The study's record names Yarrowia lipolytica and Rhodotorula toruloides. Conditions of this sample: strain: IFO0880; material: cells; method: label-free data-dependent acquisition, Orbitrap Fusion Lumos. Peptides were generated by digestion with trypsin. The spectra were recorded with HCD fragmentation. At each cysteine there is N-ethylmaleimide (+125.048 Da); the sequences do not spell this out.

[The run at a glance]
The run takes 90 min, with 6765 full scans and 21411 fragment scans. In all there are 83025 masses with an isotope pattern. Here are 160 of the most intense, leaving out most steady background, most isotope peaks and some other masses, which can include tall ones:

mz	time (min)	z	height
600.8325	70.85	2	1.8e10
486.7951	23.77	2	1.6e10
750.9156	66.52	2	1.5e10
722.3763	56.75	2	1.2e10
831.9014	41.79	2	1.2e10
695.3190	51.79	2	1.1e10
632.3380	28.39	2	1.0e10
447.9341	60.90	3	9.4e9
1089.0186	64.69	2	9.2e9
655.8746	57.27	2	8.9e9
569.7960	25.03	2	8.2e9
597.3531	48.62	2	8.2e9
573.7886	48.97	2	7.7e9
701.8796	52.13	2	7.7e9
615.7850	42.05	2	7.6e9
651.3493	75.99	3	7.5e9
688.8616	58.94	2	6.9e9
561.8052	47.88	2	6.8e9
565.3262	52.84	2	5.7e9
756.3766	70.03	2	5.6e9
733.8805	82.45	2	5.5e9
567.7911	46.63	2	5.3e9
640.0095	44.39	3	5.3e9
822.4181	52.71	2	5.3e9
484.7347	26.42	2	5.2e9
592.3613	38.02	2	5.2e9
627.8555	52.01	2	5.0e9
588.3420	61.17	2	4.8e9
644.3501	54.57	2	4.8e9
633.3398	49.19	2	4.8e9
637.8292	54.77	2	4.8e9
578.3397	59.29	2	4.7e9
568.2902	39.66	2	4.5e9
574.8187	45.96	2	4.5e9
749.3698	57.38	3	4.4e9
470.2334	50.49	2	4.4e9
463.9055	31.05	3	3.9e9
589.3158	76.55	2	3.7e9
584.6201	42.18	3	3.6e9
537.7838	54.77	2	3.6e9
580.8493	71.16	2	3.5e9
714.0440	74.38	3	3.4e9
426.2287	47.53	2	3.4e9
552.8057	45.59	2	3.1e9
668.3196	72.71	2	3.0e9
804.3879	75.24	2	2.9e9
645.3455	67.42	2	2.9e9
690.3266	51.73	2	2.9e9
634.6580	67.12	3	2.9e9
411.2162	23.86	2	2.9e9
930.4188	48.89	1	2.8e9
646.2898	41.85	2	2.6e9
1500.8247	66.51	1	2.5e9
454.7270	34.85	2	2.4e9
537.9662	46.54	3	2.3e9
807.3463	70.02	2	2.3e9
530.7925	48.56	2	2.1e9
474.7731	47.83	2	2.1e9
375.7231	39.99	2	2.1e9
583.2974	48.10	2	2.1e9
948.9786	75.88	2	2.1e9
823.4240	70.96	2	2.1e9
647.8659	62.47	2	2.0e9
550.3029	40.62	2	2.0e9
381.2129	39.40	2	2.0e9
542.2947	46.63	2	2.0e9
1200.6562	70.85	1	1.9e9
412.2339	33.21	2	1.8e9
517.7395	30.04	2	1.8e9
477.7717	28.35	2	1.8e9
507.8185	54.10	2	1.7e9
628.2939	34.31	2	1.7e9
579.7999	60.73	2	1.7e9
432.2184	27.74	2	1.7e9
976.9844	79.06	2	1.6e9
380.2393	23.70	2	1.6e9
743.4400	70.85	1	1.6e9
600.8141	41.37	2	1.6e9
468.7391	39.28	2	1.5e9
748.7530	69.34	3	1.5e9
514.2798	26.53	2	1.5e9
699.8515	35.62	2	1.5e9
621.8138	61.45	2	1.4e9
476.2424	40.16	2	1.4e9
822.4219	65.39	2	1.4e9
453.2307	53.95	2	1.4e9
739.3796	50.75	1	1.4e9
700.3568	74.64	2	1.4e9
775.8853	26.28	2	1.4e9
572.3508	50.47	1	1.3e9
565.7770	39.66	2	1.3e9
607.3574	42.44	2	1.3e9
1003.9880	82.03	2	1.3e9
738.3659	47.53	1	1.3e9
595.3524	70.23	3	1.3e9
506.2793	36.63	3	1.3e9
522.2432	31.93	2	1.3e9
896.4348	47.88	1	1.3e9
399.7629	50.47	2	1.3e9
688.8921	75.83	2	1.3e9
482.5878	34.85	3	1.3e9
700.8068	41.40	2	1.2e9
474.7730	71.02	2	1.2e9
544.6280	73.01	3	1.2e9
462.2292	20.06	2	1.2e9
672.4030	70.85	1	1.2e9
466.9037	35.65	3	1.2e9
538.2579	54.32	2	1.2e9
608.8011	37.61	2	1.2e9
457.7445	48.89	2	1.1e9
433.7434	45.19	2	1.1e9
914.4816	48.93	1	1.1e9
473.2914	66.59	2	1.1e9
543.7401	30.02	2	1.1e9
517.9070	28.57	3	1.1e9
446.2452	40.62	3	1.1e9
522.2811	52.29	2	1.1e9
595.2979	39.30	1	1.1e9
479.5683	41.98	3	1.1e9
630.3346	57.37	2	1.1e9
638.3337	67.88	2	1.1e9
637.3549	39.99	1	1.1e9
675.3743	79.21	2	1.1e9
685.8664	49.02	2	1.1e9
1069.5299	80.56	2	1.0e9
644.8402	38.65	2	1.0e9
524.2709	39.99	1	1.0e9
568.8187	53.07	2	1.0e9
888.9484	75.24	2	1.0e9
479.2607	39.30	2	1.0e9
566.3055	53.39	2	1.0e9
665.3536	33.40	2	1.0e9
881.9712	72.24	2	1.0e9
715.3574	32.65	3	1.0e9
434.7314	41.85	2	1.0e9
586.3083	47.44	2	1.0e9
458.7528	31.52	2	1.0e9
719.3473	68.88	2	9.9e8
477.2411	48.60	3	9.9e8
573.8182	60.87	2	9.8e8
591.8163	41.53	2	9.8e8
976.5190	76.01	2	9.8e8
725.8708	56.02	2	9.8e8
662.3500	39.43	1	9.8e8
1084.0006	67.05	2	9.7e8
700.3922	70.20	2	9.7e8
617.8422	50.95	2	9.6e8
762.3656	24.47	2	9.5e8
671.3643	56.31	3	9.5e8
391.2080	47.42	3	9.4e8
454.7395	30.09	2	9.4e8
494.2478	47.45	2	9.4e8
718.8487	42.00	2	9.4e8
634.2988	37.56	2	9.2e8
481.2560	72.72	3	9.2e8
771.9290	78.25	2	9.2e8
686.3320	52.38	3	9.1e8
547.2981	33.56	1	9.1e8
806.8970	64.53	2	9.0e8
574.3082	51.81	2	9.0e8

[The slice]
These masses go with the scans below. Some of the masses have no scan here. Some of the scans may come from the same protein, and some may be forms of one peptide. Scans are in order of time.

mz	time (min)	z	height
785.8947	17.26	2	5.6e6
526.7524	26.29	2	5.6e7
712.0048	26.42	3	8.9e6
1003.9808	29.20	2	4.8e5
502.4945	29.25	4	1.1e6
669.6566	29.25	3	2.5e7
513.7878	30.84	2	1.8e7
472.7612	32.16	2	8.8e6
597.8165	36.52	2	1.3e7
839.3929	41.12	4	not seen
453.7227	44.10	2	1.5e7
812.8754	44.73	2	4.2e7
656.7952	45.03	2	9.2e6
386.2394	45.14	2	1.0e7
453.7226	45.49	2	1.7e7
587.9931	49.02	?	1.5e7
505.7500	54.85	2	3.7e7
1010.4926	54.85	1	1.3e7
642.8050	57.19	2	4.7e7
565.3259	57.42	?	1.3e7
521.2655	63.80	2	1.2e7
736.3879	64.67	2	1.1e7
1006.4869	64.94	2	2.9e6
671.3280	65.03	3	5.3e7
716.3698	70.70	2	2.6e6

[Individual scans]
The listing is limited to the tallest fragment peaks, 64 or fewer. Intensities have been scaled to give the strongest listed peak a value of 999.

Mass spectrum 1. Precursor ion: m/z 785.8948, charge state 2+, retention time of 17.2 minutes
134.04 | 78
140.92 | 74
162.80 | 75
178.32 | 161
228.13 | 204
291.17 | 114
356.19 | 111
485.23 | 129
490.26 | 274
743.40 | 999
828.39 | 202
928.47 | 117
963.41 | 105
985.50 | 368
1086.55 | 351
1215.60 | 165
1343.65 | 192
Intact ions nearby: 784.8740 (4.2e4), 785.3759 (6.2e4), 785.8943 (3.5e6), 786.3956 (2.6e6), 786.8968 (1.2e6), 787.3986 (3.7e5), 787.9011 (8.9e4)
Best candidate: VQQETGGQPGVAQSGK [firm, 99%]
Protein: BY PROTMAP: gi|472581895|gb|EMS19603.1| BTB domain and ankyrin repeat containing protein [Rhodosporidium toruloides NP11] gi|647394941|emb|CDR36176.1| RHTO0S01e15918g1_1 [Rhodosporidium toruloides] (FGENESH: predicted gene_1.729, A0A0K3C7R2)
Ions assigned: 228.13 (b2), 291.17 (y3), 356.19 (b3), 485.23 (b4), 490.26 (y5), 743.40 (y8), 828.39 (b8), 928.47 (y10), 985.50 (y11), 1086.55 (y12), 1215.60 (y13), 1343.65 (y14)

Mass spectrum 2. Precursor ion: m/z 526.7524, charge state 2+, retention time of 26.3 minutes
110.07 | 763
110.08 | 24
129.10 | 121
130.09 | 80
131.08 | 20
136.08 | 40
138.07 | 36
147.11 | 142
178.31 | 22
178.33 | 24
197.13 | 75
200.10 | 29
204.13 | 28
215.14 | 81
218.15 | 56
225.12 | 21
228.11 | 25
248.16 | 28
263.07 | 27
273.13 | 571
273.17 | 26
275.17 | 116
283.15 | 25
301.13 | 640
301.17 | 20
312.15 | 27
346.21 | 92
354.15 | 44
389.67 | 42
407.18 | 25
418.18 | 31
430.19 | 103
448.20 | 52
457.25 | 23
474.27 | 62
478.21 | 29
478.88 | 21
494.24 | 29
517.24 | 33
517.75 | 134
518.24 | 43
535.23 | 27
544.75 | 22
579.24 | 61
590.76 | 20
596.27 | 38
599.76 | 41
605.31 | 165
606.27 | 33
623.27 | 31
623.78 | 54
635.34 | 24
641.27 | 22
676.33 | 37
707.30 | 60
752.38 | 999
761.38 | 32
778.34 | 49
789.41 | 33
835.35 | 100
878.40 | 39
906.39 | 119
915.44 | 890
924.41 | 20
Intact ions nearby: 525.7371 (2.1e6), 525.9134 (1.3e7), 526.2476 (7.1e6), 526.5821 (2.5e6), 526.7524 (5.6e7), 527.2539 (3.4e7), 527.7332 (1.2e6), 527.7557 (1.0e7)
Best candidate: HYFMQAGAK [firm, 99%]
Protein: Putative WD repeat protein (FGENESH: predicted gene_16.119, A0A0K3CRA4)
Ions assigned: 110.07 (imm. H), 129.10 (y1-H2O), 130.09 (y1-NH3), 136.08 (imm. Y), 147.11 (y1), 200.10 (int. QA), 218.15 (y2), 273.13 (a2), 275.17 (y3), 301.13 (b2), 346.21 (y4), 354.15 (b5^2), 389.67 (b6^2), 407.18 (int. FMQ), 418.18 (b7^2), 430.19 (b3-H2O), 448.20 (b3), 457.25 (y5-NH3), 474.27 (y5), 478.21 (int. FMQA), 517.75 (prec-H2O^2), 518.24 (prec-NH3^2), 579.24 (b4), 605.31 (y6), 707.30 (b5), 752.38 (y7), 778.34 (b6), 835.35 (b7), 878.40 (a8), 906.39 (b8), 915.44 (y8)

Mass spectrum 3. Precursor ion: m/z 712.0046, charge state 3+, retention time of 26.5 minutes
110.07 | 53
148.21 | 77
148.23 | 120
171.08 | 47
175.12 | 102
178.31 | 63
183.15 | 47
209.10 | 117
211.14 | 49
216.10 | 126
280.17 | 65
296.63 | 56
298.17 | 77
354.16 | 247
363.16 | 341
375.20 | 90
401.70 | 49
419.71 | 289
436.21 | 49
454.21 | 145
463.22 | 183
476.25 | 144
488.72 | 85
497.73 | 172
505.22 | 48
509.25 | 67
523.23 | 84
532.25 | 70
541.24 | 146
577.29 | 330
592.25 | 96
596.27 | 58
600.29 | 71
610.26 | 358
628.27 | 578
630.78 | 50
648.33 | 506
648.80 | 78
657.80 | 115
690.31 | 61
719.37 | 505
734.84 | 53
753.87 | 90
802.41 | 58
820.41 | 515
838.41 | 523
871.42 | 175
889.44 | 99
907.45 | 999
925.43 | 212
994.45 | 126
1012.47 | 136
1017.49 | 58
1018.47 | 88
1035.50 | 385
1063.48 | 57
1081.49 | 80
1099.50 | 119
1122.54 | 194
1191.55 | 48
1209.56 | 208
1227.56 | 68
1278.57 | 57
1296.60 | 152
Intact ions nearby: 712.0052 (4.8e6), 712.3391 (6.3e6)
Best candidate: HAASSSSPLSSSQSTAATTAER [firm, 99%]
Protein: BY PROTMAP: gi|472587780|gb|EMS25276.1| chromatin assembly factor 1 subunit A [Rhodosporidium toruloides NP11] gi|647398840|emb|CDR43074.1| RHTO0S07e07866g1_1 [Rhodosporidium toruloides] (FGENESH: predicted gene_7.257, A0A0K3CLD5)
Ions assigned: 110.07 (imm. H), 175.12 (y1), 183.15 (int. PL-CO), 209.10 (b2), 211.14 (int. PL), 216.10 (int. SQ), 280.17 (int. SPL-H2O), 298.17 (int. SPL), 354.16 (b8-H2O^2), 363.16 (b8^2), 375.20 (y3), 419.71 (b9^2), 454.21 (b10-H2O^2), 463.22 (b10^2), 476.25 (y4), 497.73 (b11-H2O^2), 509.25 (y10-H2O^2), 577.29 (y5), 600.29 (int. PLSSSQ), 610.26 (b7-H2O), 628.27 (b7), 648.33 (y6), 648.80 (y13^2), 657.80 (b14^2), 719.37 (y7), 734.84 (b16-H2O^2), 753.87 (y15^2), 820.41 (y8), 838.41 (b9), 889.44 (y9-H2O), 907.45 (y9), 925.43 (b10), 994.45 (b11-H2O), 1012.47 (b11), 1017.49 (y10-H2O), 1018.47 (y10-NH3), 1035.50 (y10), 1081.49 (b12-H2O), 1099.50 (b12), 1122.54 (y11), 1191.55 (y12-H2O), 1209.56 (y12), 1227.56 (b13), 1296.60 (y13)

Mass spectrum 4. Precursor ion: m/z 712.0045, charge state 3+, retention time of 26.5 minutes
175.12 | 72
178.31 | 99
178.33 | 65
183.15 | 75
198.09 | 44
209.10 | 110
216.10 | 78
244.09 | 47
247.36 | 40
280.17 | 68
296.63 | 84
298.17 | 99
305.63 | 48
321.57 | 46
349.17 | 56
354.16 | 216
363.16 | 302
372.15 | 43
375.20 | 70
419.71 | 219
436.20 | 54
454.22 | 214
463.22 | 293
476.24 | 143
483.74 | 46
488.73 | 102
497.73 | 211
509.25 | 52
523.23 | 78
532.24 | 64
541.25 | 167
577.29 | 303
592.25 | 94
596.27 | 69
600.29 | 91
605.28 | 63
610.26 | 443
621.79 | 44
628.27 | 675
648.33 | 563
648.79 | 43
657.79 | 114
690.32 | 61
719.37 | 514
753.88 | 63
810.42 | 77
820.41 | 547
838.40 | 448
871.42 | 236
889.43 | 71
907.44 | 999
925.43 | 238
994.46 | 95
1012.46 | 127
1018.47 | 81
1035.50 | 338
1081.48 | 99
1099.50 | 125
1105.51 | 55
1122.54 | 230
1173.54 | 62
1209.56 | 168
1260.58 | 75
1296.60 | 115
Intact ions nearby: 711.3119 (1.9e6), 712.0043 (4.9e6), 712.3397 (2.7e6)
The same precursor as scan 3 and at about the same time. The peaks in common include that scan's y7, y8, y9, y10, y11, y12, y13 and y15^2.
Best candidate: HAASSSSPLSSSQSTAATTAER [firm, 99%]
Protein: BY PROTMAP: gi|472587780|gb|EMS25276.1| chromatin assembly factor 1 subunit A [Rhodosporidium toruloides NP11] gi|647398840|emb|CDR43074.1| RHTO0S07e07866g1_1 [Rhodosporidium toruloides] (FGENESH: predicted gene_7.257, A0A0K3CLD5)
Ions assigned: 175.12 (y1), 198.09 (int. SQ-H2O), 209.10 (b2), 216.10 (int. SQ), 280.17 (int. SPL-H2O), 298.17 (int. SPL), 305.63 (b7-H2O^2), 354.16 (b8-H2O^2), 363.16 (b8^2), 375.20 (y3), 419.71 (b9^2), 454.22 (b10-H2O^2), 463.22 (b10^2), 476.24 (y4), 497.73 (b11-H2O^2), 509.25 (y10-H2O^2), 577.29 (y5), 605.28 (y12^2), 610.26 (b7-H2O), 628.27 (b7), 648.33 (y6), 648.79 (b14-H2O^2), 657.79 (b14^2), 719.37 (y7), 753.88 (y15^2), 820.41 (y8), 838.40 (b9), 889.43 (y9-H2O), 907.44 (y9), 925.43 (b10), 994.46 (b11-H2O), 1012.46 (b11), 1018.47 (y10-NH3), 1035.50 (y10), 1081.48 (b12-H2O), 1099.50 (b12), 1105.51 (y11-NH3), 1122.54 (y11), 1209.56 (y12), 1296.60 (y13)

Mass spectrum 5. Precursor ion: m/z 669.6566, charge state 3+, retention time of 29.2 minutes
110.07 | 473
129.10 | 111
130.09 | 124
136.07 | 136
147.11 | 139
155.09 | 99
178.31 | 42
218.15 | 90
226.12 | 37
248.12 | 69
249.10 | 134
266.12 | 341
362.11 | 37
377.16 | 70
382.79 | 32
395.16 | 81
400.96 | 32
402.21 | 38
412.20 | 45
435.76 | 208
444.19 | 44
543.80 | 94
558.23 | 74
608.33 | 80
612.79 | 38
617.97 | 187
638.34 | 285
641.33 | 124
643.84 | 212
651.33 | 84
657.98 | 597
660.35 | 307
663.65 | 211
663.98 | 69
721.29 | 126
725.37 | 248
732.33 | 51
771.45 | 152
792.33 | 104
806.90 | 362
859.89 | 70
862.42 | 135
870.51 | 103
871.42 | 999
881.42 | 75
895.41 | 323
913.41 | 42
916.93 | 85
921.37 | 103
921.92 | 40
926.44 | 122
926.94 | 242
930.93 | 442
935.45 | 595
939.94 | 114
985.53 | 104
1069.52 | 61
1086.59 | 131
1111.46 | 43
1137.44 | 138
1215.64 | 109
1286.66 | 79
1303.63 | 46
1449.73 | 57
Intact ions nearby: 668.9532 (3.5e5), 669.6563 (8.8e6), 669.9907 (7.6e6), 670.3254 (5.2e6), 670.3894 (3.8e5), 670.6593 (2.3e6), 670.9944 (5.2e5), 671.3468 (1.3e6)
Best candidate: HQEYYAETDVARPTGAAK [firm, 99%]
Protein: BY PROTMAP: gi|472581895|gb|EMS19603.1| BTB domain and ankyrin repeat containing protein [Rhodosporidium toruloides NP11] gi|647394941|emb|CDR36176.1| RHTO0S01e15918g1_1 [Rhodosporidium toruloides] (FGENESH: predicted gene_1.729, A0A0K3C7R2)
Ions assigned: 110.07 (imm. H), 129.10 (y1-H2O), 130.09 (y1-NH3), 136.07 (imm. Y), 147.11 (y1), 218.15 (y2), 248.12 (b2-H2O), 249.10 (b2-NH3), 266.12 (b2), 377.16 (b3-H2O), 395.16 (b3), 435.76 (y9^2), 543.80 (y11^2), 558.23 (b4), 608.33 (y12^2), 643.84 (y13^2), 663.65 (prec-H2O^3), 663.98 (prec-NH3^3), 721.29 (b5), 725.37 (y14^2), 732.33 (b12^2), 771.45 (y8), 792.33 (b6), 806.90 (y15^2), 859.89 (b15^2), 862.42 (y16-H2O^2), 870.51 (y9), 871.42 (y16^2), 895.41 (b16^2), 921.37 (b7), 921.92 (b17-H2O^2), 926.44 (y17-H2O^2), 926.94 (y17-NH3^2), 930.93 (b17^2), 935.45 (y17^2), 985.53 (y10), 1086.59 (y11), 1137.44 (b9), 1215.64 (y12), 1286.66 (y13), 1449.73 (y14)

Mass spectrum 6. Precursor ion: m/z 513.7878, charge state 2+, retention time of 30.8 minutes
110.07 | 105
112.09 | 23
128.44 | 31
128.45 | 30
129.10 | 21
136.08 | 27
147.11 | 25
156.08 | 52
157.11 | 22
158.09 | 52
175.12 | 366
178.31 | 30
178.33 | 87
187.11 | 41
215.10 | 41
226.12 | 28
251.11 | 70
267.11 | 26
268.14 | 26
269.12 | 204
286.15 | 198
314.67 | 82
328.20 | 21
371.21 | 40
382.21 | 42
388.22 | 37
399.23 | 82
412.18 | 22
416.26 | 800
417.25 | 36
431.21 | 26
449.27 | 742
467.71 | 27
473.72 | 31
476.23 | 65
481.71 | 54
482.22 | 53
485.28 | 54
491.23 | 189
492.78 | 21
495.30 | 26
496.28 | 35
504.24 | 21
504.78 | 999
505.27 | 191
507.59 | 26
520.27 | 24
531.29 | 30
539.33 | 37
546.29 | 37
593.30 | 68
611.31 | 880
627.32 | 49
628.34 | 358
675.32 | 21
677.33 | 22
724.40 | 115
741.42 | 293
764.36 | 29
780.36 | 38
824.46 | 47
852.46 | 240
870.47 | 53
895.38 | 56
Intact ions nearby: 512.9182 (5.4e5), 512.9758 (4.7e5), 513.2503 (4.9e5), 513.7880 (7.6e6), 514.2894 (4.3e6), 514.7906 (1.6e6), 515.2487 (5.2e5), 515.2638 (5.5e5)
Best candidate: ERLPDIQR [good, 95%]
Protein: Protein SMG7 (AAT19DRAFT_10346, A0A2T0A0E0)
Ions assigned: 112.09 (imm. R-NH3), 157.11 (y1-H2O), 158.09 (y1-NH3), 175.12 (y1), 268.14 (b2-H2O), 269.12 (b2-NH3), 286.15 (b2), 314.67 (y5^2), 371.21 (y6^2), 382.21 (b3-NH3), 399.23 (b3), 416.26 (y3), 449.27 (y7^2), 504.78 (prec-H2O^2), 505.27 (prec-NH3^2), 531.29 (y4), 593.30 (b5-H2O), 611.31 (b5), 628.34 (y5), 724.40 (b6), 741.42 (y6), 824.46 (a7), 852.46 (b7)

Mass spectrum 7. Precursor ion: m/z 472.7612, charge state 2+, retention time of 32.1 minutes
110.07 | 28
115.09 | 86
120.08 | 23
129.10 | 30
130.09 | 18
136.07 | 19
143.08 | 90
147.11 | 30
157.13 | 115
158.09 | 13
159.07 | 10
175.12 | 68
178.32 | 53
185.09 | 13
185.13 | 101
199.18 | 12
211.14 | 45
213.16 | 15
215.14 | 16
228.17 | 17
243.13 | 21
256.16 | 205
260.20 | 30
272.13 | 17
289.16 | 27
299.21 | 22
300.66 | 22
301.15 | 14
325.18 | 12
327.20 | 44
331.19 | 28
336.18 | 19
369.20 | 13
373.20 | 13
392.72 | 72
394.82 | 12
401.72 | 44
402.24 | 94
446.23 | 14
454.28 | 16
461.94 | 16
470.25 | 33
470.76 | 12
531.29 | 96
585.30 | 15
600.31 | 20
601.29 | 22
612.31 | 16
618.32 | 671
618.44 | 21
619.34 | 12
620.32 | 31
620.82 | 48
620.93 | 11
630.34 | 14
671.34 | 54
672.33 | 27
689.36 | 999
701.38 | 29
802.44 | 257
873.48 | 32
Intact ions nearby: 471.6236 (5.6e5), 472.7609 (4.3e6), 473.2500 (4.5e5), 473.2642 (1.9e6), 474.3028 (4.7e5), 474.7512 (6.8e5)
Best candidate: AAIASELNR [firm, 99%]
Protein: BY PROTMAP: gi|472581895|gb|EMS19603.1| BTB domain and ankyrin repeat containing protein [Rhodosporidium toruloides NP11] gi|647394941|emb|CDR36176.1| RHTO0S01e15918g1_1 [Rhodosporidium toruloides] (FGENESH: predicted gene_1.729, A0A0K3C7R2)
Ions assigned: 115.09 (a2), 143.08 (b2), 157.13 (int. AI-CO), 158.09 (y1-NH3), 159.07 (int. AS), 175.12 (y1), 185.13 (int. AI), 215.14 (int. EL-CO), 228.17 (a3), 243.13 (int. EL), 256.16 (b3), 272.13 (y2-NH3), 289.16 (y2), 299.21 (a4), 300.66 (y5-H2O^2), 301.15 (y5-NH3^2), 327.20 (b4), 336.18 (y6-H2O^2), 392.72 (y7-H2O^2), 401.72 (y7^2), 402.24 (y3), 531.29 (y4), 600.31 (y5-H2O), 601.29 (y5-NH3), 618.32 (y5), 671.34 (y6-H2O), 672.33 (y6-NH3), 689.36 (y6), 802.44 (y7), 873.48 (y8)

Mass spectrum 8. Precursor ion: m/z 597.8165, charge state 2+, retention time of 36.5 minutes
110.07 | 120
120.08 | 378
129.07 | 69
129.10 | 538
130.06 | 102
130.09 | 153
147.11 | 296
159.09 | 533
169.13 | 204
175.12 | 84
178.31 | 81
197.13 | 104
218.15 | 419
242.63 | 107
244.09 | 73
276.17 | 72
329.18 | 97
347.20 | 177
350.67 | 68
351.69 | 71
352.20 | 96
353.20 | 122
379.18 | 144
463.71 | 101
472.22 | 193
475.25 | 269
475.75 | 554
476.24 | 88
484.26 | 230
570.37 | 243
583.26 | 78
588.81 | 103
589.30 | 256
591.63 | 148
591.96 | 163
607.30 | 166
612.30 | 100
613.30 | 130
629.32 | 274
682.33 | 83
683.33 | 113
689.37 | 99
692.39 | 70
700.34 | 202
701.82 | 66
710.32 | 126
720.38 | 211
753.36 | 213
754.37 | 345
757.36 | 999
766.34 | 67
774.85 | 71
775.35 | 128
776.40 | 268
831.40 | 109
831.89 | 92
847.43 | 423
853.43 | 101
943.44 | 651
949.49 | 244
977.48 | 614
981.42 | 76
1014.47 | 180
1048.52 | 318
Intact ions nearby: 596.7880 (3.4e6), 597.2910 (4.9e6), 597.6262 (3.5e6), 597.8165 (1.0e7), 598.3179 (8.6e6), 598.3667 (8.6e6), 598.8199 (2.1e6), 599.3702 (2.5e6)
Best candidate: RYWTLQEAK [good, 90%]
Protein: Hemerythrin-like domain-containing protein (AAT19DRAFT_15567, A0A2T0A7L6)
Ions assigned: 129.10 (y1-H2O), 130.09 (y1-NH3), 147.11 (y1), 159.09 (imm. W), 218.15 (y2), 329.18 (y3-H2O), 347.20 (y3), 351.69 (b5-H2O^2), 475.25 (y4), 588.81 (prec-H2O^2), 589.30 (prec-NH3^2), 607.30 (b4), 689.37 (y6), 720.38 (b5), 949.49 (a7), 977.48 (b7), 1048.52 (b8)

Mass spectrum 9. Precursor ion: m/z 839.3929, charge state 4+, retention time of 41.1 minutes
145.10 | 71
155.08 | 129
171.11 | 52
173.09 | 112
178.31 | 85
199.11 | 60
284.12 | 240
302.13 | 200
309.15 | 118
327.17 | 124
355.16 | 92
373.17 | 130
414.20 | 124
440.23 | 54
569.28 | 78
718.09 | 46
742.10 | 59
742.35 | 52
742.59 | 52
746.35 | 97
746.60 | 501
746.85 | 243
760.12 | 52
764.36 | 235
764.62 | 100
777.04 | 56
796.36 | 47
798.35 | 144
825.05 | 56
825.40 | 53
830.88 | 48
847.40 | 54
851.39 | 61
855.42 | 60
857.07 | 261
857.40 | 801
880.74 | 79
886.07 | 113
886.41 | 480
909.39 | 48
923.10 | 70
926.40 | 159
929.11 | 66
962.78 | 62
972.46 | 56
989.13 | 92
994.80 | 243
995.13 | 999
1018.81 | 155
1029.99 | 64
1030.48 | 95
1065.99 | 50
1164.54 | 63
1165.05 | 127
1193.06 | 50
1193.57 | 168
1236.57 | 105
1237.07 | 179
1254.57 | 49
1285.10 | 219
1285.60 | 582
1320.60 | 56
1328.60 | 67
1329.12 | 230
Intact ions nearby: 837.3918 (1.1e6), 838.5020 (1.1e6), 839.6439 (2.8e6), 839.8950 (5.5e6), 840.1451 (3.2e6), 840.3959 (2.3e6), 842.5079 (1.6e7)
Best candidate: ATEAPTQSPSGPTAAYDREVASGAIQNDEHQR [good, 90%]
Protein: RHTO0S02e12970g1_1 (RHTO0S_02e12970g, A0A061ARD9)
Ions assigned: 145.10 (a2), 155.08 (b2-H2O), 173.09 (b2), 284.12 (b3-H2O), 302.13 (b3), 309.15 (int. PTQ-H2O), 327.17 (int. PTQ), 355.16 (b4-H2O), 373.17 (b4), 414.20 (int. PTQS), 440.23 (y3), 569.28 (y4), 798.35 (y6), 855.42 (y15^2), 857.07 (y24^3), 886.07 (y25^3), 909.39 (y7-NH3), 926.40 (y7), 994.80 (y28^3), 1029.99 (y18^2), 1030.48 (y18^2 isotope), 1164.54 (y21^2), 1165.05 (y21^2 isotope), 1193.06 (y22^2), 1236.57 (y23^2), 1237.07 (y23^2 isotope), 1254.57 (y11), 1285.10 (y24^2), 1285.60 (y24^2 isotope), 1328.60 (y25^2)

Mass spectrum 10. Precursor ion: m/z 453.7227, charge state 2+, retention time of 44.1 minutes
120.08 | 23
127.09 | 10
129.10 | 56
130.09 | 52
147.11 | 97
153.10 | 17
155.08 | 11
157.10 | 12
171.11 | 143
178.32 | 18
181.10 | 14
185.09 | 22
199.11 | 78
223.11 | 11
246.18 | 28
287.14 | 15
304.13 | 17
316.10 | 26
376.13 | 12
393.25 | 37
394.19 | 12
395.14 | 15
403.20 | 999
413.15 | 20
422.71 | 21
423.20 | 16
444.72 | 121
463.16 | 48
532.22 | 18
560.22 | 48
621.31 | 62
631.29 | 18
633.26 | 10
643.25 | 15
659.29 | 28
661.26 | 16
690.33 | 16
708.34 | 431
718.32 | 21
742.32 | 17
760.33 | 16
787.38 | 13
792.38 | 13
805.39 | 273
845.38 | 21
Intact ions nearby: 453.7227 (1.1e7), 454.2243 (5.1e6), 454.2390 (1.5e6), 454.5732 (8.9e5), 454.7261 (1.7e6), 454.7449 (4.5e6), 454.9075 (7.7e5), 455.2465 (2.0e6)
Best candidate: TPSCFVK [firm, 99%]
Protein: BY PROTMAP: gi|472583233|gb|EMS20876.1| RAN protein binding protein [Rhodosporidium toruloides NP11] gi|647402642|emb|CDR48855.1| RHTO0S21e00298g1_1 [Rhodosporidium toruloides] (FGENESH: predicted gene_9.103, A0A0K3CNZ3)
Ions assigned: 120.08 (imm. F), 129.10 (y1-H2O), 130.09 (y1-NH3), 147.11 (y1), 157.10 (int. PS-CO), 171.11 (a2), 181.10 (b2-H2O), 185.09 (int. PS), 199.11 (b2), 246.18 (y2), 316.10 (int. SC), 376.13 (int. CF), 393.25 (y3), 394.19 (y6-H2O^2), 395.14 (int. PSC-H2O), 403.20 (y6^2), 413.15 (int. PSC), 444.72 (prec-H2O^2), 463.16 (int. SCF), 560.22 (int. PSCF), 621.31 (y4), 643.25 (b5-H2O), 659.29 (int. PSCFV), 661.26 (b5), 690.33 (y5-H2O), 708.34 (y5), 742.32 (b6-H2O), 760.33 (b6), 787.38 (y6-H2O), 805.39 (y6)

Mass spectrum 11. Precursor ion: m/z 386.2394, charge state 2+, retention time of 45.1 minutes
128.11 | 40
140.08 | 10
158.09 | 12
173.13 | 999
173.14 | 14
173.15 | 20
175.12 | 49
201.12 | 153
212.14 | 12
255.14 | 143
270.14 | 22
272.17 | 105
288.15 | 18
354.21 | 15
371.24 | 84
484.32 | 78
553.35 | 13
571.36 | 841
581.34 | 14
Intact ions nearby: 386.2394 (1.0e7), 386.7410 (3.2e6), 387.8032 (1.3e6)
Best candidate: SISLVPR [firm, 99%]
Protein: BY PROTMAP: gi|472587152|gb|EMS24651.1| selenoprotein, Rdx type family protein [Rhodosporidium toruloides NP11] gi|647394661|emb|CDR35894.1| RHTO0S01e09626g1_1 [Rhodosporidium toruloides] (FGENESH: predicted gene_2.460, A0A0K3CA75)
Ions assigned: 158.09 (y1-NH3), 173.13 (a2), 175.12 (y1), 201.12 (b2), 255.14 (y2-NH3), 270.14 (b3-H2O), 272.17 (y2), 288.15 (b3), 354.21 (y3-NH3), 371.24 (y3), 484.32 (y4), 553.35 (y5-H2O), 571.36 (y5)

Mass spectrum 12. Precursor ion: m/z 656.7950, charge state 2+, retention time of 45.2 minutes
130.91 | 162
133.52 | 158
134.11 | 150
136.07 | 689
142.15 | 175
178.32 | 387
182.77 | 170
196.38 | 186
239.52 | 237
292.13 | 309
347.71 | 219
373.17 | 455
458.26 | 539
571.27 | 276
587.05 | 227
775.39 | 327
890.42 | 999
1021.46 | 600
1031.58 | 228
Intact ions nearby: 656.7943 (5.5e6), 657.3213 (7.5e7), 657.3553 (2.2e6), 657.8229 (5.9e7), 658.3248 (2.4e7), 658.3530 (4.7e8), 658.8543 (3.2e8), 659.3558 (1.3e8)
Best candidate: GAYMDGDEVLSR [good, 90%]
Protein: TauD/TfdA-like domain-containing protein (FGENESH: predicted gene_6.505, A0A0K3CGJ8)
Ions assigned: 136.07 (imm. Y), 292.13 (b3), 775.39 (y7), 890.42 (y8), 1021.46 (y9)

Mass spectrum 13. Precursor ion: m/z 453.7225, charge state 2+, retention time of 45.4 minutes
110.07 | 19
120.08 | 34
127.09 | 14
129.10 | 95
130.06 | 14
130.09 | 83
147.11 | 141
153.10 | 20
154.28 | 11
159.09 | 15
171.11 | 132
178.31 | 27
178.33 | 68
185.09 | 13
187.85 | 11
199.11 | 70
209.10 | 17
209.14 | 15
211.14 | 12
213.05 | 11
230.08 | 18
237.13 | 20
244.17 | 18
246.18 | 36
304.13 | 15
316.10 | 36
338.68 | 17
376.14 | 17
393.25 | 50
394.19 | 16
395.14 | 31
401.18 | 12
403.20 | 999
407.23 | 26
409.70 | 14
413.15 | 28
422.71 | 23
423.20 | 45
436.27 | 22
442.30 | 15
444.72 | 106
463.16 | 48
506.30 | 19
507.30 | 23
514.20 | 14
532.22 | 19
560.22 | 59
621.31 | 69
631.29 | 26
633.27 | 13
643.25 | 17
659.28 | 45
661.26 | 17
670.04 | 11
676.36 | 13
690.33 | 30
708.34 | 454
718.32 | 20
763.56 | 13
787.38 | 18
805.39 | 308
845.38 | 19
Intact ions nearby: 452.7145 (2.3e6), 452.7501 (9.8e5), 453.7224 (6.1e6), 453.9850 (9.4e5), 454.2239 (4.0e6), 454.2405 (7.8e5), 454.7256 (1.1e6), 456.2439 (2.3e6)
The same precursor as scan 10. Shared peaks include scan 10's b5, y1, y2, y3, y4, y5, y6 and y6^2.
Best candidate: TPSCFVK [firm, 99%]
Protein: BY PROTMAP: gi|472583233|gb|EMS20876.1| RAN protein binding protein [Rhodosporidium toruloides NP11] gi|647402642|emb|CDR48855.1| RHTO0S21e00298g1_1 [Rhodosporidium toruloides] (FGENESH: predicted gene_9.103, A0A0K3CNZ3)
Ions assigned: 120.08 (imm. F), 129.10 (y1-H2O), 130.09 (y1-NH3), 147.11 (y1), 171.11 (a2), 185.09 (int. PS), 199.11 (b2), 246.18 (y2), 316.10 (int. SC), 376.14 (int. CF), 393.25 (y3), 394.19 (y6-H2O^2), 395.14 (int. PSC-H2O), 403.20 (y6^2), 413.15 (int. PSC), 444.72 (prec-H2O^2), 463.16 (int. SCF), 514.20 (b4), 560.22 (int. PSCF), 621.31 (y4), 633.27 (a5), 659.28 (int. PSCFV), 661.26 (b5), 690.33 (y5-H2O), 708.34 (y5), 787.38 (y6-H2O), 805.39 (y6)

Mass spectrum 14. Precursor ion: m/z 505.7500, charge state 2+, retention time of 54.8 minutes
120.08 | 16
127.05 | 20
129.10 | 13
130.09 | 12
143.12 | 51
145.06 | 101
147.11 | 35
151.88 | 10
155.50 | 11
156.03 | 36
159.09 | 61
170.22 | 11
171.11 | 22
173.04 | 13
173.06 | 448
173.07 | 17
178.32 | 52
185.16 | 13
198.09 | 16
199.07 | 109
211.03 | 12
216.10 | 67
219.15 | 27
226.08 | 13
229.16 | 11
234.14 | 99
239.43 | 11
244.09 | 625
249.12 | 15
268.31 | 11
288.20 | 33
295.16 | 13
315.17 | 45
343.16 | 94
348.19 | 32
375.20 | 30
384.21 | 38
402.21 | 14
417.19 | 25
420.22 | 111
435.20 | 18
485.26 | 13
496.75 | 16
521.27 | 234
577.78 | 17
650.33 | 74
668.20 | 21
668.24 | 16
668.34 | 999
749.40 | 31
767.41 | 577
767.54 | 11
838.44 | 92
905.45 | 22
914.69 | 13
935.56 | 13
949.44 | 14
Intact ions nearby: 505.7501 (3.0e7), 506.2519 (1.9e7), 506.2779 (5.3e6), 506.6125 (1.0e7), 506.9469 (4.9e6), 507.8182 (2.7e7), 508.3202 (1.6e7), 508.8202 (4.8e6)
Best candidate: DGAVFTWSK [firm, 99%]
Protein: Putative WD repeat protein (FGENESH: predicted gene_16.119, A0A0K3CRA4)
Ions assigned: 120.08 (imm. F), 129.10 (y1-H2O), 130.09 (y1-NH3), 143.12 (int. AV-CO), 145.06 (a2), 147.11 (y1), 159.09 (imm. W), 171.11 (int. AV), 173.06 (b2), 216.10 (a3), 226.08 (b3-H2O), 234.14 (y2), 244.09 (b3), 315.17 (a4), 343.16 (b4), 348.19 (int. VFT), 375.20 (y6-H2O^2), 384.21 (y6^2), 402.21 (y3-H2O), 417.19 (int. FTW-H2O), 420.22 (y3), 435.20 (int. FTW), 496.75 (prec-H2O^2), 521.27 (y4), 650.33 (y5-H2O), 668.34 (y5), 749.40 (y6-H2O), 767.41 (y6), 838.44 (y7)

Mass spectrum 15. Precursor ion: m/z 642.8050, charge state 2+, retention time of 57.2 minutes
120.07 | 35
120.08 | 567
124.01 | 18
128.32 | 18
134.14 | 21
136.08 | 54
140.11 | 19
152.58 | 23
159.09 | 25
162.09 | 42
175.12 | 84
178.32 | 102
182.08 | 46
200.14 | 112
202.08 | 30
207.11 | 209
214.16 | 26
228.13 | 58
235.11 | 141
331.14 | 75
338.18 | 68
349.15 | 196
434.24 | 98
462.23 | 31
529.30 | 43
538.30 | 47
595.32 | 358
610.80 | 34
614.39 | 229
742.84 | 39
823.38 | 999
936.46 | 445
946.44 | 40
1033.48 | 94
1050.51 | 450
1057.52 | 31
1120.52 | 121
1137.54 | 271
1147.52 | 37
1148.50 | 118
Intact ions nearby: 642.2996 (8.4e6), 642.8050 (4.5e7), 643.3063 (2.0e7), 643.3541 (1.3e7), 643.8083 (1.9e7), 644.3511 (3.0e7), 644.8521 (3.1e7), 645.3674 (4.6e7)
Best candidate: FSNLCGTVYR [firm, 99%]
Protein: Putative WD repeat protein (FGENESH: predicted gene_16.119, A0A0K3CRA4)
Ions assigned: 120.08 (imm. F), 136.08 (imm. Y), 175.12 (y1), 200.14 (int. NL-CO), 202.08 (int. SN), 207.11 (a2), 228.13 (int. NL), 235.11 (b2), 331.14 (b3-H2O), 338.18 (y2), 349.15 (b3), 434.24 (a4), 462.23 (b4), 538.30 (y4), 595.32 (y5), 823.38 (y6), 936.46 (y7), 1033.48 (y8-NH3), 1050.51 (y8), 1120.52 (y9-NH3), 1137.54 (y9)

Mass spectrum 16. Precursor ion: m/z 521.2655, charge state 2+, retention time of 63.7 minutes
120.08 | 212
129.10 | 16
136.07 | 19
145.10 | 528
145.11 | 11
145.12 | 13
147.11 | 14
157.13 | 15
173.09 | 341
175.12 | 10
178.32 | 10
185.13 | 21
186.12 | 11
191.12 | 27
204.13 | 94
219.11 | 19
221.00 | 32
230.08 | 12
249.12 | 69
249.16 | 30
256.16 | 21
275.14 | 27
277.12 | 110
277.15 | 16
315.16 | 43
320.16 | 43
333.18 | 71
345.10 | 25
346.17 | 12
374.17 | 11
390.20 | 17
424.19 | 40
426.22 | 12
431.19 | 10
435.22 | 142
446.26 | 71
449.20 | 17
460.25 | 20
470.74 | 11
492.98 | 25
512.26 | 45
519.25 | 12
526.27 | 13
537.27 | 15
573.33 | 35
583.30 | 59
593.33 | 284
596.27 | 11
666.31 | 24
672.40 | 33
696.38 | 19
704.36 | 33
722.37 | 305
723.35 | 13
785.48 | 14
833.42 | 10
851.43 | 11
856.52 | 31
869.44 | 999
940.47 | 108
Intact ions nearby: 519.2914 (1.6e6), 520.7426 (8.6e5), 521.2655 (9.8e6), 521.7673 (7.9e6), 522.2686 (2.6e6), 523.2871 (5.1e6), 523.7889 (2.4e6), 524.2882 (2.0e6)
Best candidate: TAFEFLEGK [firm, 99%]
Protein: TauD/TfdA-like domain-containing protein (FGENESH: predicted gene_6.505, A0A0K3CGJ8)
Ions assigned: 120.08 (imm. F), 129.10 (y1-H2O), 145.10 (a2), 147.11 (y1), 173.09 (b2), 186.12 (y2-H2O), 191.12 (int. AF-CO), 204.13 (y2), 219.11 (int. AF), 249.12 (int. FE-CO), 277.12 (int. FE), 315.16 (y3-H2O), 320.16 (b3), 333.18 (y3), 390.20 (int. EFL), 424.19 (int. FEF), 426.22 (y7-H2O^2), 431.19 (b4-H2O), 435.22 (y7^2), 446.26 (y4), 449.20 (b4), 470.74 (y8^2), 512.26 (prec-H2O^2), 519.25 (int. EFLE), 537.27 (int. FEFL), 593.33 (y5), 596.27 (b5), 704.36 (y6-H2O), 722.37 (y6), 851.43 (y7-H2O), 869.44 (y7), 940.47 (y8)

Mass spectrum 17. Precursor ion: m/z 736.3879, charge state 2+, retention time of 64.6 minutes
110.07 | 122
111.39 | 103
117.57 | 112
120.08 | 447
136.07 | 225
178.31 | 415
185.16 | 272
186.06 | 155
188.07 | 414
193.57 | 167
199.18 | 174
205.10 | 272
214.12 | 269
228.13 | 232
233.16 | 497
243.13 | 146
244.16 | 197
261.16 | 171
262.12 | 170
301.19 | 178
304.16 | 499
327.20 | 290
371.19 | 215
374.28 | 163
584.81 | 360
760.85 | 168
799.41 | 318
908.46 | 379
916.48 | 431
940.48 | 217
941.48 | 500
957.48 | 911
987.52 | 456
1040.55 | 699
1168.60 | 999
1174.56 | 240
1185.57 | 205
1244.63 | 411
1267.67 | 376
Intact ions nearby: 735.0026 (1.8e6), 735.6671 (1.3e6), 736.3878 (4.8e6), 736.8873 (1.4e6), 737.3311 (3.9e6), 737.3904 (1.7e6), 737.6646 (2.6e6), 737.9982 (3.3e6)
Best candidate: FIAVTHGSQVQVW [firm, 99%]
Protein: Putative WD repeat protein (FGENESH: predicted gene_16.119, A0A0K3CRA4)
Ions assigned: 110.07 (imm. H), 120.08 (imm. F), 205.10 (y1), 228.13 (int. QV), 233.16 (a2), 261.16 (b2), 304.16 (y2), 327.20 (int. VQV), 584.81 (b11^2), 940.48 (y8), 941.48 (b9), 1040.55 (b10), 1168.60 (b11), 1267.67 (b12)

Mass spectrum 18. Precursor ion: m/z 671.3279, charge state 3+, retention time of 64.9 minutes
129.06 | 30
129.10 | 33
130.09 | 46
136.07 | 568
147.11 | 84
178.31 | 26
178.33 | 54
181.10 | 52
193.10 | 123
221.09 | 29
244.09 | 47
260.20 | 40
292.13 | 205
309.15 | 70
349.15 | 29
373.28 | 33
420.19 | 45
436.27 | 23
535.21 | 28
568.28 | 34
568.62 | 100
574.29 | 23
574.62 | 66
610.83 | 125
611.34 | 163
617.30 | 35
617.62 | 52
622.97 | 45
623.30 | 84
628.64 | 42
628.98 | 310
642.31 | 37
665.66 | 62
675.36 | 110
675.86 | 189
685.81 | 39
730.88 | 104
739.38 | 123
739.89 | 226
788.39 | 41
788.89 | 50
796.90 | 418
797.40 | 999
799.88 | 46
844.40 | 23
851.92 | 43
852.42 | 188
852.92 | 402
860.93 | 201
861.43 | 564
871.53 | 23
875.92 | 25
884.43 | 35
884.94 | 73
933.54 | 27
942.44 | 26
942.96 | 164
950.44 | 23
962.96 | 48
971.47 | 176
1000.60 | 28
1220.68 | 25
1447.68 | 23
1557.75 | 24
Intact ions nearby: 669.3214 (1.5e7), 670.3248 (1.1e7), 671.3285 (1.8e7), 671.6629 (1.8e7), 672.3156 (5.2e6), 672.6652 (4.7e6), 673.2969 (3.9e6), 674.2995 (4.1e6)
Best candidate: AGYQDQEGYENLRDLLK [firm, 99%]
Protein: Protein transport protein SEC23 (FGENESH: predicted gene_2.157, A0A0K3C8Z8)
Ions assigned: 129.06 (b2), 129.10 (y1-H2O), 130.09 (y1-NH3), 136.07 (imm. Y), 147.11 (y1), 260.20 (y2), 292.13 (b3), 349.15 (int. GYQ), 373.28 (y3), 420.19 (b4), 436.27 (y7^2), 535.21 (b5), 574.29 (y14^3), 610.83 (y10^2), 611.34 (y10^2 isotope), 628.64 (y15^3), 665.66 (prec-NH3^3), 675.36 (y11^2), 730.88 (y12-NH3^2), 739.38 (y12^2), 788.39 (y13-NH3^2), 796.90 (y13^2), 851.92 (y14-H2O^2), 852.42 (y14-NH3^2), 860.93 (y14^2), 871.53 (y7)

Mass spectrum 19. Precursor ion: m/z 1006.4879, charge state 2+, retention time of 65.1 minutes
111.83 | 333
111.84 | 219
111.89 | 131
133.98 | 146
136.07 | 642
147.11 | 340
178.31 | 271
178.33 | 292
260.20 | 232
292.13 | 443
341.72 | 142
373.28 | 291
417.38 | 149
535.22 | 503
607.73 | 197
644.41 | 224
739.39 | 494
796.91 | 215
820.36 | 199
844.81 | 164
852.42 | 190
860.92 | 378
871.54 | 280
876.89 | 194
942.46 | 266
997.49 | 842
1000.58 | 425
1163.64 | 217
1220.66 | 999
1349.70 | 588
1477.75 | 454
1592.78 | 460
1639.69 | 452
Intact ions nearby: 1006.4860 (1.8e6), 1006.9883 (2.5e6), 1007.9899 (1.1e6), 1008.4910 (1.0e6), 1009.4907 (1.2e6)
Same neutral mass as scan 18, in a different charge state and at about the same time. The peaks in common include scan 18's b5, y1, y2, y3, y7, y12^2, y13^2 and y14^2.
Best candidate: AGYQDQEGYENLRDLLK [firm, 99%]
Protein: Protein transport protein SEC23 (FGENESH: predicted gene_2.157, A0A0K3C8Z8)
Ions assigned: 136.07 (imm. Y), 147.11 (y1), 260.20 (y2), 292.13 (b3), 373.28 (y3), 535.22 (b5), 644.41 (y5), 739.39 (y12^2), 796.91 (y13^2), 820.36 (b14^2), 852.42 (y14-NH3^2), 860.92 (y14^2), 871.54 (y7), 876.89 (b15^2), 942.46 (y15^2), 997.49 (prec-H2O^2), 1000.58 (y8), 1163.64 (y9), 1220.66 (y10), 1349.70 (y11), 1477.75 (y12), 1592.78 (y13), 1639.69 (b14)

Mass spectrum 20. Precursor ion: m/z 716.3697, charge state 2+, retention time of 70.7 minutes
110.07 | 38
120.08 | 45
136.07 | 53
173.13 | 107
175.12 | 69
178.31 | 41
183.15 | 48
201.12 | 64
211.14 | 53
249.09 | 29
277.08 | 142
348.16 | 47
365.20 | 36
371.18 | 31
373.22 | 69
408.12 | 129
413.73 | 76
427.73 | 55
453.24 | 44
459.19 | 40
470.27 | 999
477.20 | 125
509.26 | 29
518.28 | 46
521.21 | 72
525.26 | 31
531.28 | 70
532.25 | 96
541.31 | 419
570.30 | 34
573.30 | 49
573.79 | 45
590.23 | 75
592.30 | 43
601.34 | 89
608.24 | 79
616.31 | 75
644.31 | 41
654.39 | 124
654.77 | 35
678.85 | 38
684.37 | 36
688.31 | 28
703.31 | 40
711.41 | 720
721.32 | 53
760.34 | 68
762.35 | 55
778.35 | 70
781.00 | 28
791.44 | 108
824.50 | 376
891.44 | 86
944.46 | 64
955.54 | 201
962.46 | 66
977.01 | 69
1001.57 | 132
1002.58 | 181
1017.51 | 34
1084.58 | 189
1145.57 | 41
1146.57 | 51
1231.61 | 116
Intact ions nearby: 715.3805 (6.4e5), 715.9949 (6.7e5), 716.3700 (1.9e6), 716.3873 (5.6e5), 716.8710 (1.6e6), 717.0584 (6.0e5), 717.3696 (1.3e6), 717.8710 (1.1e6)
Best candidate: SIM[Oxidation]EMLGLAPPTR [firm, 99%]
Protein: Protein transport protein SEC23 (FGENESH: predicted gene_2.157, A0A0K3C8Z8)
Ions assigned: 173.13 (a2), 175.12 (y1), 201.12 (b2), 249.09 (int. M[Oxidation]E-CO), 277.08 (int. M[Oxidation]E), 348.16 (b3), 373.22 (y3), 408.12 (int. M[Oxidation]EM), 453.24 (y4-NH3), 459.19 (b4-H2O), 470.27 (y4), 477.20 (b4), 521.21 (int. IM[Oxidation]EM), 541.31 (y5), 590.23 (b5-H2O), 608.24 (b5), 616.31 (y11^2), 654.39 (y6), 684.37 (prec-CH4SO^2), 703.31 (b6-H2O), 711.41 (y7), 721.32 (b6), 760.34 (b7-H2O), 778.35 (b7), 824.50 (y8), 891.44 (b8), 944.46 (b9-H2O), 955.54 (y9), 962.46 (b9), 1084.58 (y10), 1231.61 (y11)

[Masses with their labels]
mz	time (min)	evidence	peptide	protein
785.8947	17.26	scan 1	VQQETGGQPGVAQSGK	BY PROTMAP: gi|472581895|gb|EMS19603.1| BTB domain and ankyrin repeat containing protein [Rhodosporidium toruloides NP11] gi|647394941|emb|CDR36176.1| RHTO0S01e15918g1_1 [Rhodosporidium toruloides] (A0A0K3C7R2)
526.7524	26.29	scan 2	HYFMQAGAK	Putative WD repeat protein (A0A0K3CRA4)
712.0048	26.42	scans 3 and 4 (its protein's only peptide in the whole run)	HAASSSSPLSSSQSTAATTAER	BY PROTMAP: gi|472587780|gb|EMS25276.1| chromatin assembly factor 1 subunit A [Rhodosporidium toruloides NP11] gi|647398840|emb|CDR43074.1| RHTO0S07e07866g1_1 [Rhodosporidium toruloides] (A0A0K3CLD5) (rests on one peptide)
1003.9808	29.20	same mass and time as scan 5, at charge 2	HQEYYAETDVARPTGAAK	BY PROTMAP: gi|472581895|gb|EMS19603.1| BTB domain and ankyrin repeat containing protein [Rhodosporidium toruloides NP11] gi|647394941|emb|CDR36176.1| RHTO0S01e15918g1_1 [Rhodosporidium toruloides] (A0A0K3C7R2)
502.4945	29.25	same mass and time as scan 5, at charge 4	HQEYYAETDVARPTGAAK	BY PROTMAP: gi|472581895|gb|EMS19603.1| BTB domain and ankyrin repeat containing protein [Rhodosporidium toruloides NP11] gi|647394941|emb|CDR36176.1| RHTO0S01e15918g1_1 [Rhodosporidium toruloides] (A0A0K3C7R2)
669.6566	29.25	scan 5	HQEYYAETDVARPTGAAK	BY PROTMAP: gi|472581895|gb|EMS19603.1| BTB domain and ankyrin repeat containing protein [Rhodosporidium toruloides NP11] gi|647394941|emb|CDR36176.1| RHTO0S01e15918g1_1 [Rhodosporidium toruloides] (A0A0K3C7R2)
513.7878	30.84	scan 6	ERLPDIQR	Protein SMG7 (A0A2T0A0E0)
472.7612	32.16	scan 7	AAIASELNR	BY PROTMAP: gi|472581895|gb|EMS19603.1| BTB domain and ankyrin repeat containing protein [Rhodosporidium toruloides NP11] gi|647394941|emb|CDR36176.1| RHTO0S01e15918g1_1 [Rhodosporidium toruloides] (A0A0K3C7R2)
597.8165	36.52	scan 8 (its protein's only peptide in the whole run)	RYWTLQEAK	Hemerythrin-like domain-containing protein (A0A2T0A7L6) (rests on one peptide)
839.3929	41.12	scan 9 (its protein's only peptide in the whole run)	ATEAPTQSPSGPTAAYDREVASGAIQNDEHQR	RHTO0S02e12970g1_1 (A0A061ARD9) (rests on one peptide)
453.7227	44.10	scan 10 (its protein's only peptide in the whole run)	TPSCFVK	BY PROTMAP: gi|472583233|gb|EMS20876.1| RAN protein binding protein [Rhodosporidium toruloides NP11] gi|647402642|emb|CDR48855.1| RHTO0S21e00298g1_1 [Rhodosporidium toruloides] (A0A0K3CNZ3) (rests on one peptide)
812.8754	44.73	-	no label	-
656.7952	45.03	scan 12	GAYMDGDEVLSR	TauD/TfdA-like domain-containing protein (A0A0K3CGJ8)
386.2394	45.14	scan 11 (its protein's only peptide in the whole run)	SISLVPR	BY PROTMAP: gi|472587152|gb|EMS24651.1| selenoprotein, Rdx type family protein [Rhodosporidium toruloides NP11] gi|647394661|emb|CDR35894.1| RHTO0S01e09626g1_1 [Rhodosporidium toruloides] (A0A0K3CA75) (rests on one peptide)
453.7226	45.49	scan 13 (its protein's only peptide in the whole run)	TPSCFVK	BY PROTMAP: gi|472583233|gb|EMS20876.1| RAN protein binding protein [Rhodosporidium toruloides NP11] gi|647402642|emb|CDR48855.1| RHTO0S21e00298g1_1 [Rhodosporidium toruloides] (A0A0K3CNZ3) (rests on one peptide)
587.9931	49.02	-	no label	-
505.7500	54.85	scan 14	DGAVFTWSK	Putative WD repeat protein (A0A0K3CRA4)
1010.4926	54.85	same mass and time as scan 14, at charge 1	DGAVFTWSK	Putative WD repeat protein (A0A0K3CRA4)
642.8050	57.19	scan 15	FSNLCGTVYR	Putative WD repeat protein (A0A0K3CRA4)
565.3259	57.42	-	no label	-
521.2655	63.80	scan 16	TAFEFLEGK	TauD/TfdA-like domain-containing protein (A0A0K3CGJ8)
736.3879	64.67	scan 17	FIAVTHGSQVQVW	Putative WD repeat protein (A0A0K3CRA4)
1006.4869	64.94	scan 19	AGYQDQEGYENLRDLLK	Protein transport protein SEC23 (A0A0K3C8Z8)
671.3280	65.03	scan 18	AGYQDQEGYENLRDLLK	Protein transport protein SEC23 (A0A0K3C8Z8)
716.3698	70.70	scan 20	SIM[Oxidation]EMLGLAPPTR	Protein transport protein SEC23 (A0A0K3C8Z8)

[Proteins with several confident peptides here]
- Scans 1, 5 and 7: 3 peptides of BY PROTMAP: gi|472581895|gb|EMS19603.1| BTB domain and ankyrin repeat containing protein [Rhodosporidium toruloides NP11] gi|647394941|emb|CDR36176.1| RHTO0S01e15918g1_1 [Rhodosporidium toruloides] (FGENESH: predicted gene_1.729, A0A0K3C7R2). These scans cover residues 67-75, 1017-1034 and 1399-1414 of its 1501 residues.
- Scans 2, 14, 15 and 17: 4 peptides of Putative WD repeat protein (FGENESH: predicted gene_16.119, A0A0K3CRA4). These scans cover residues 22-31, 125-137, 225-233 and 277-285 of its 907 residues.
- Scans 12 and 16: 2 peptides of TauD/TfdA-like domain-containing protein (FGENESH: predicted gene_6.505, A0A0K3CGJ8). These scans cover residues 459-467 and 477-488 of its 509 residues.
- Scans 18, 19 and 20: 2 peptides of Protein transport protein SEC23 (FGENESH: predicted gene_2.157, A0A0K3C8Z8). These scans cover residues 199-211 and 672-688 of its 768 residues.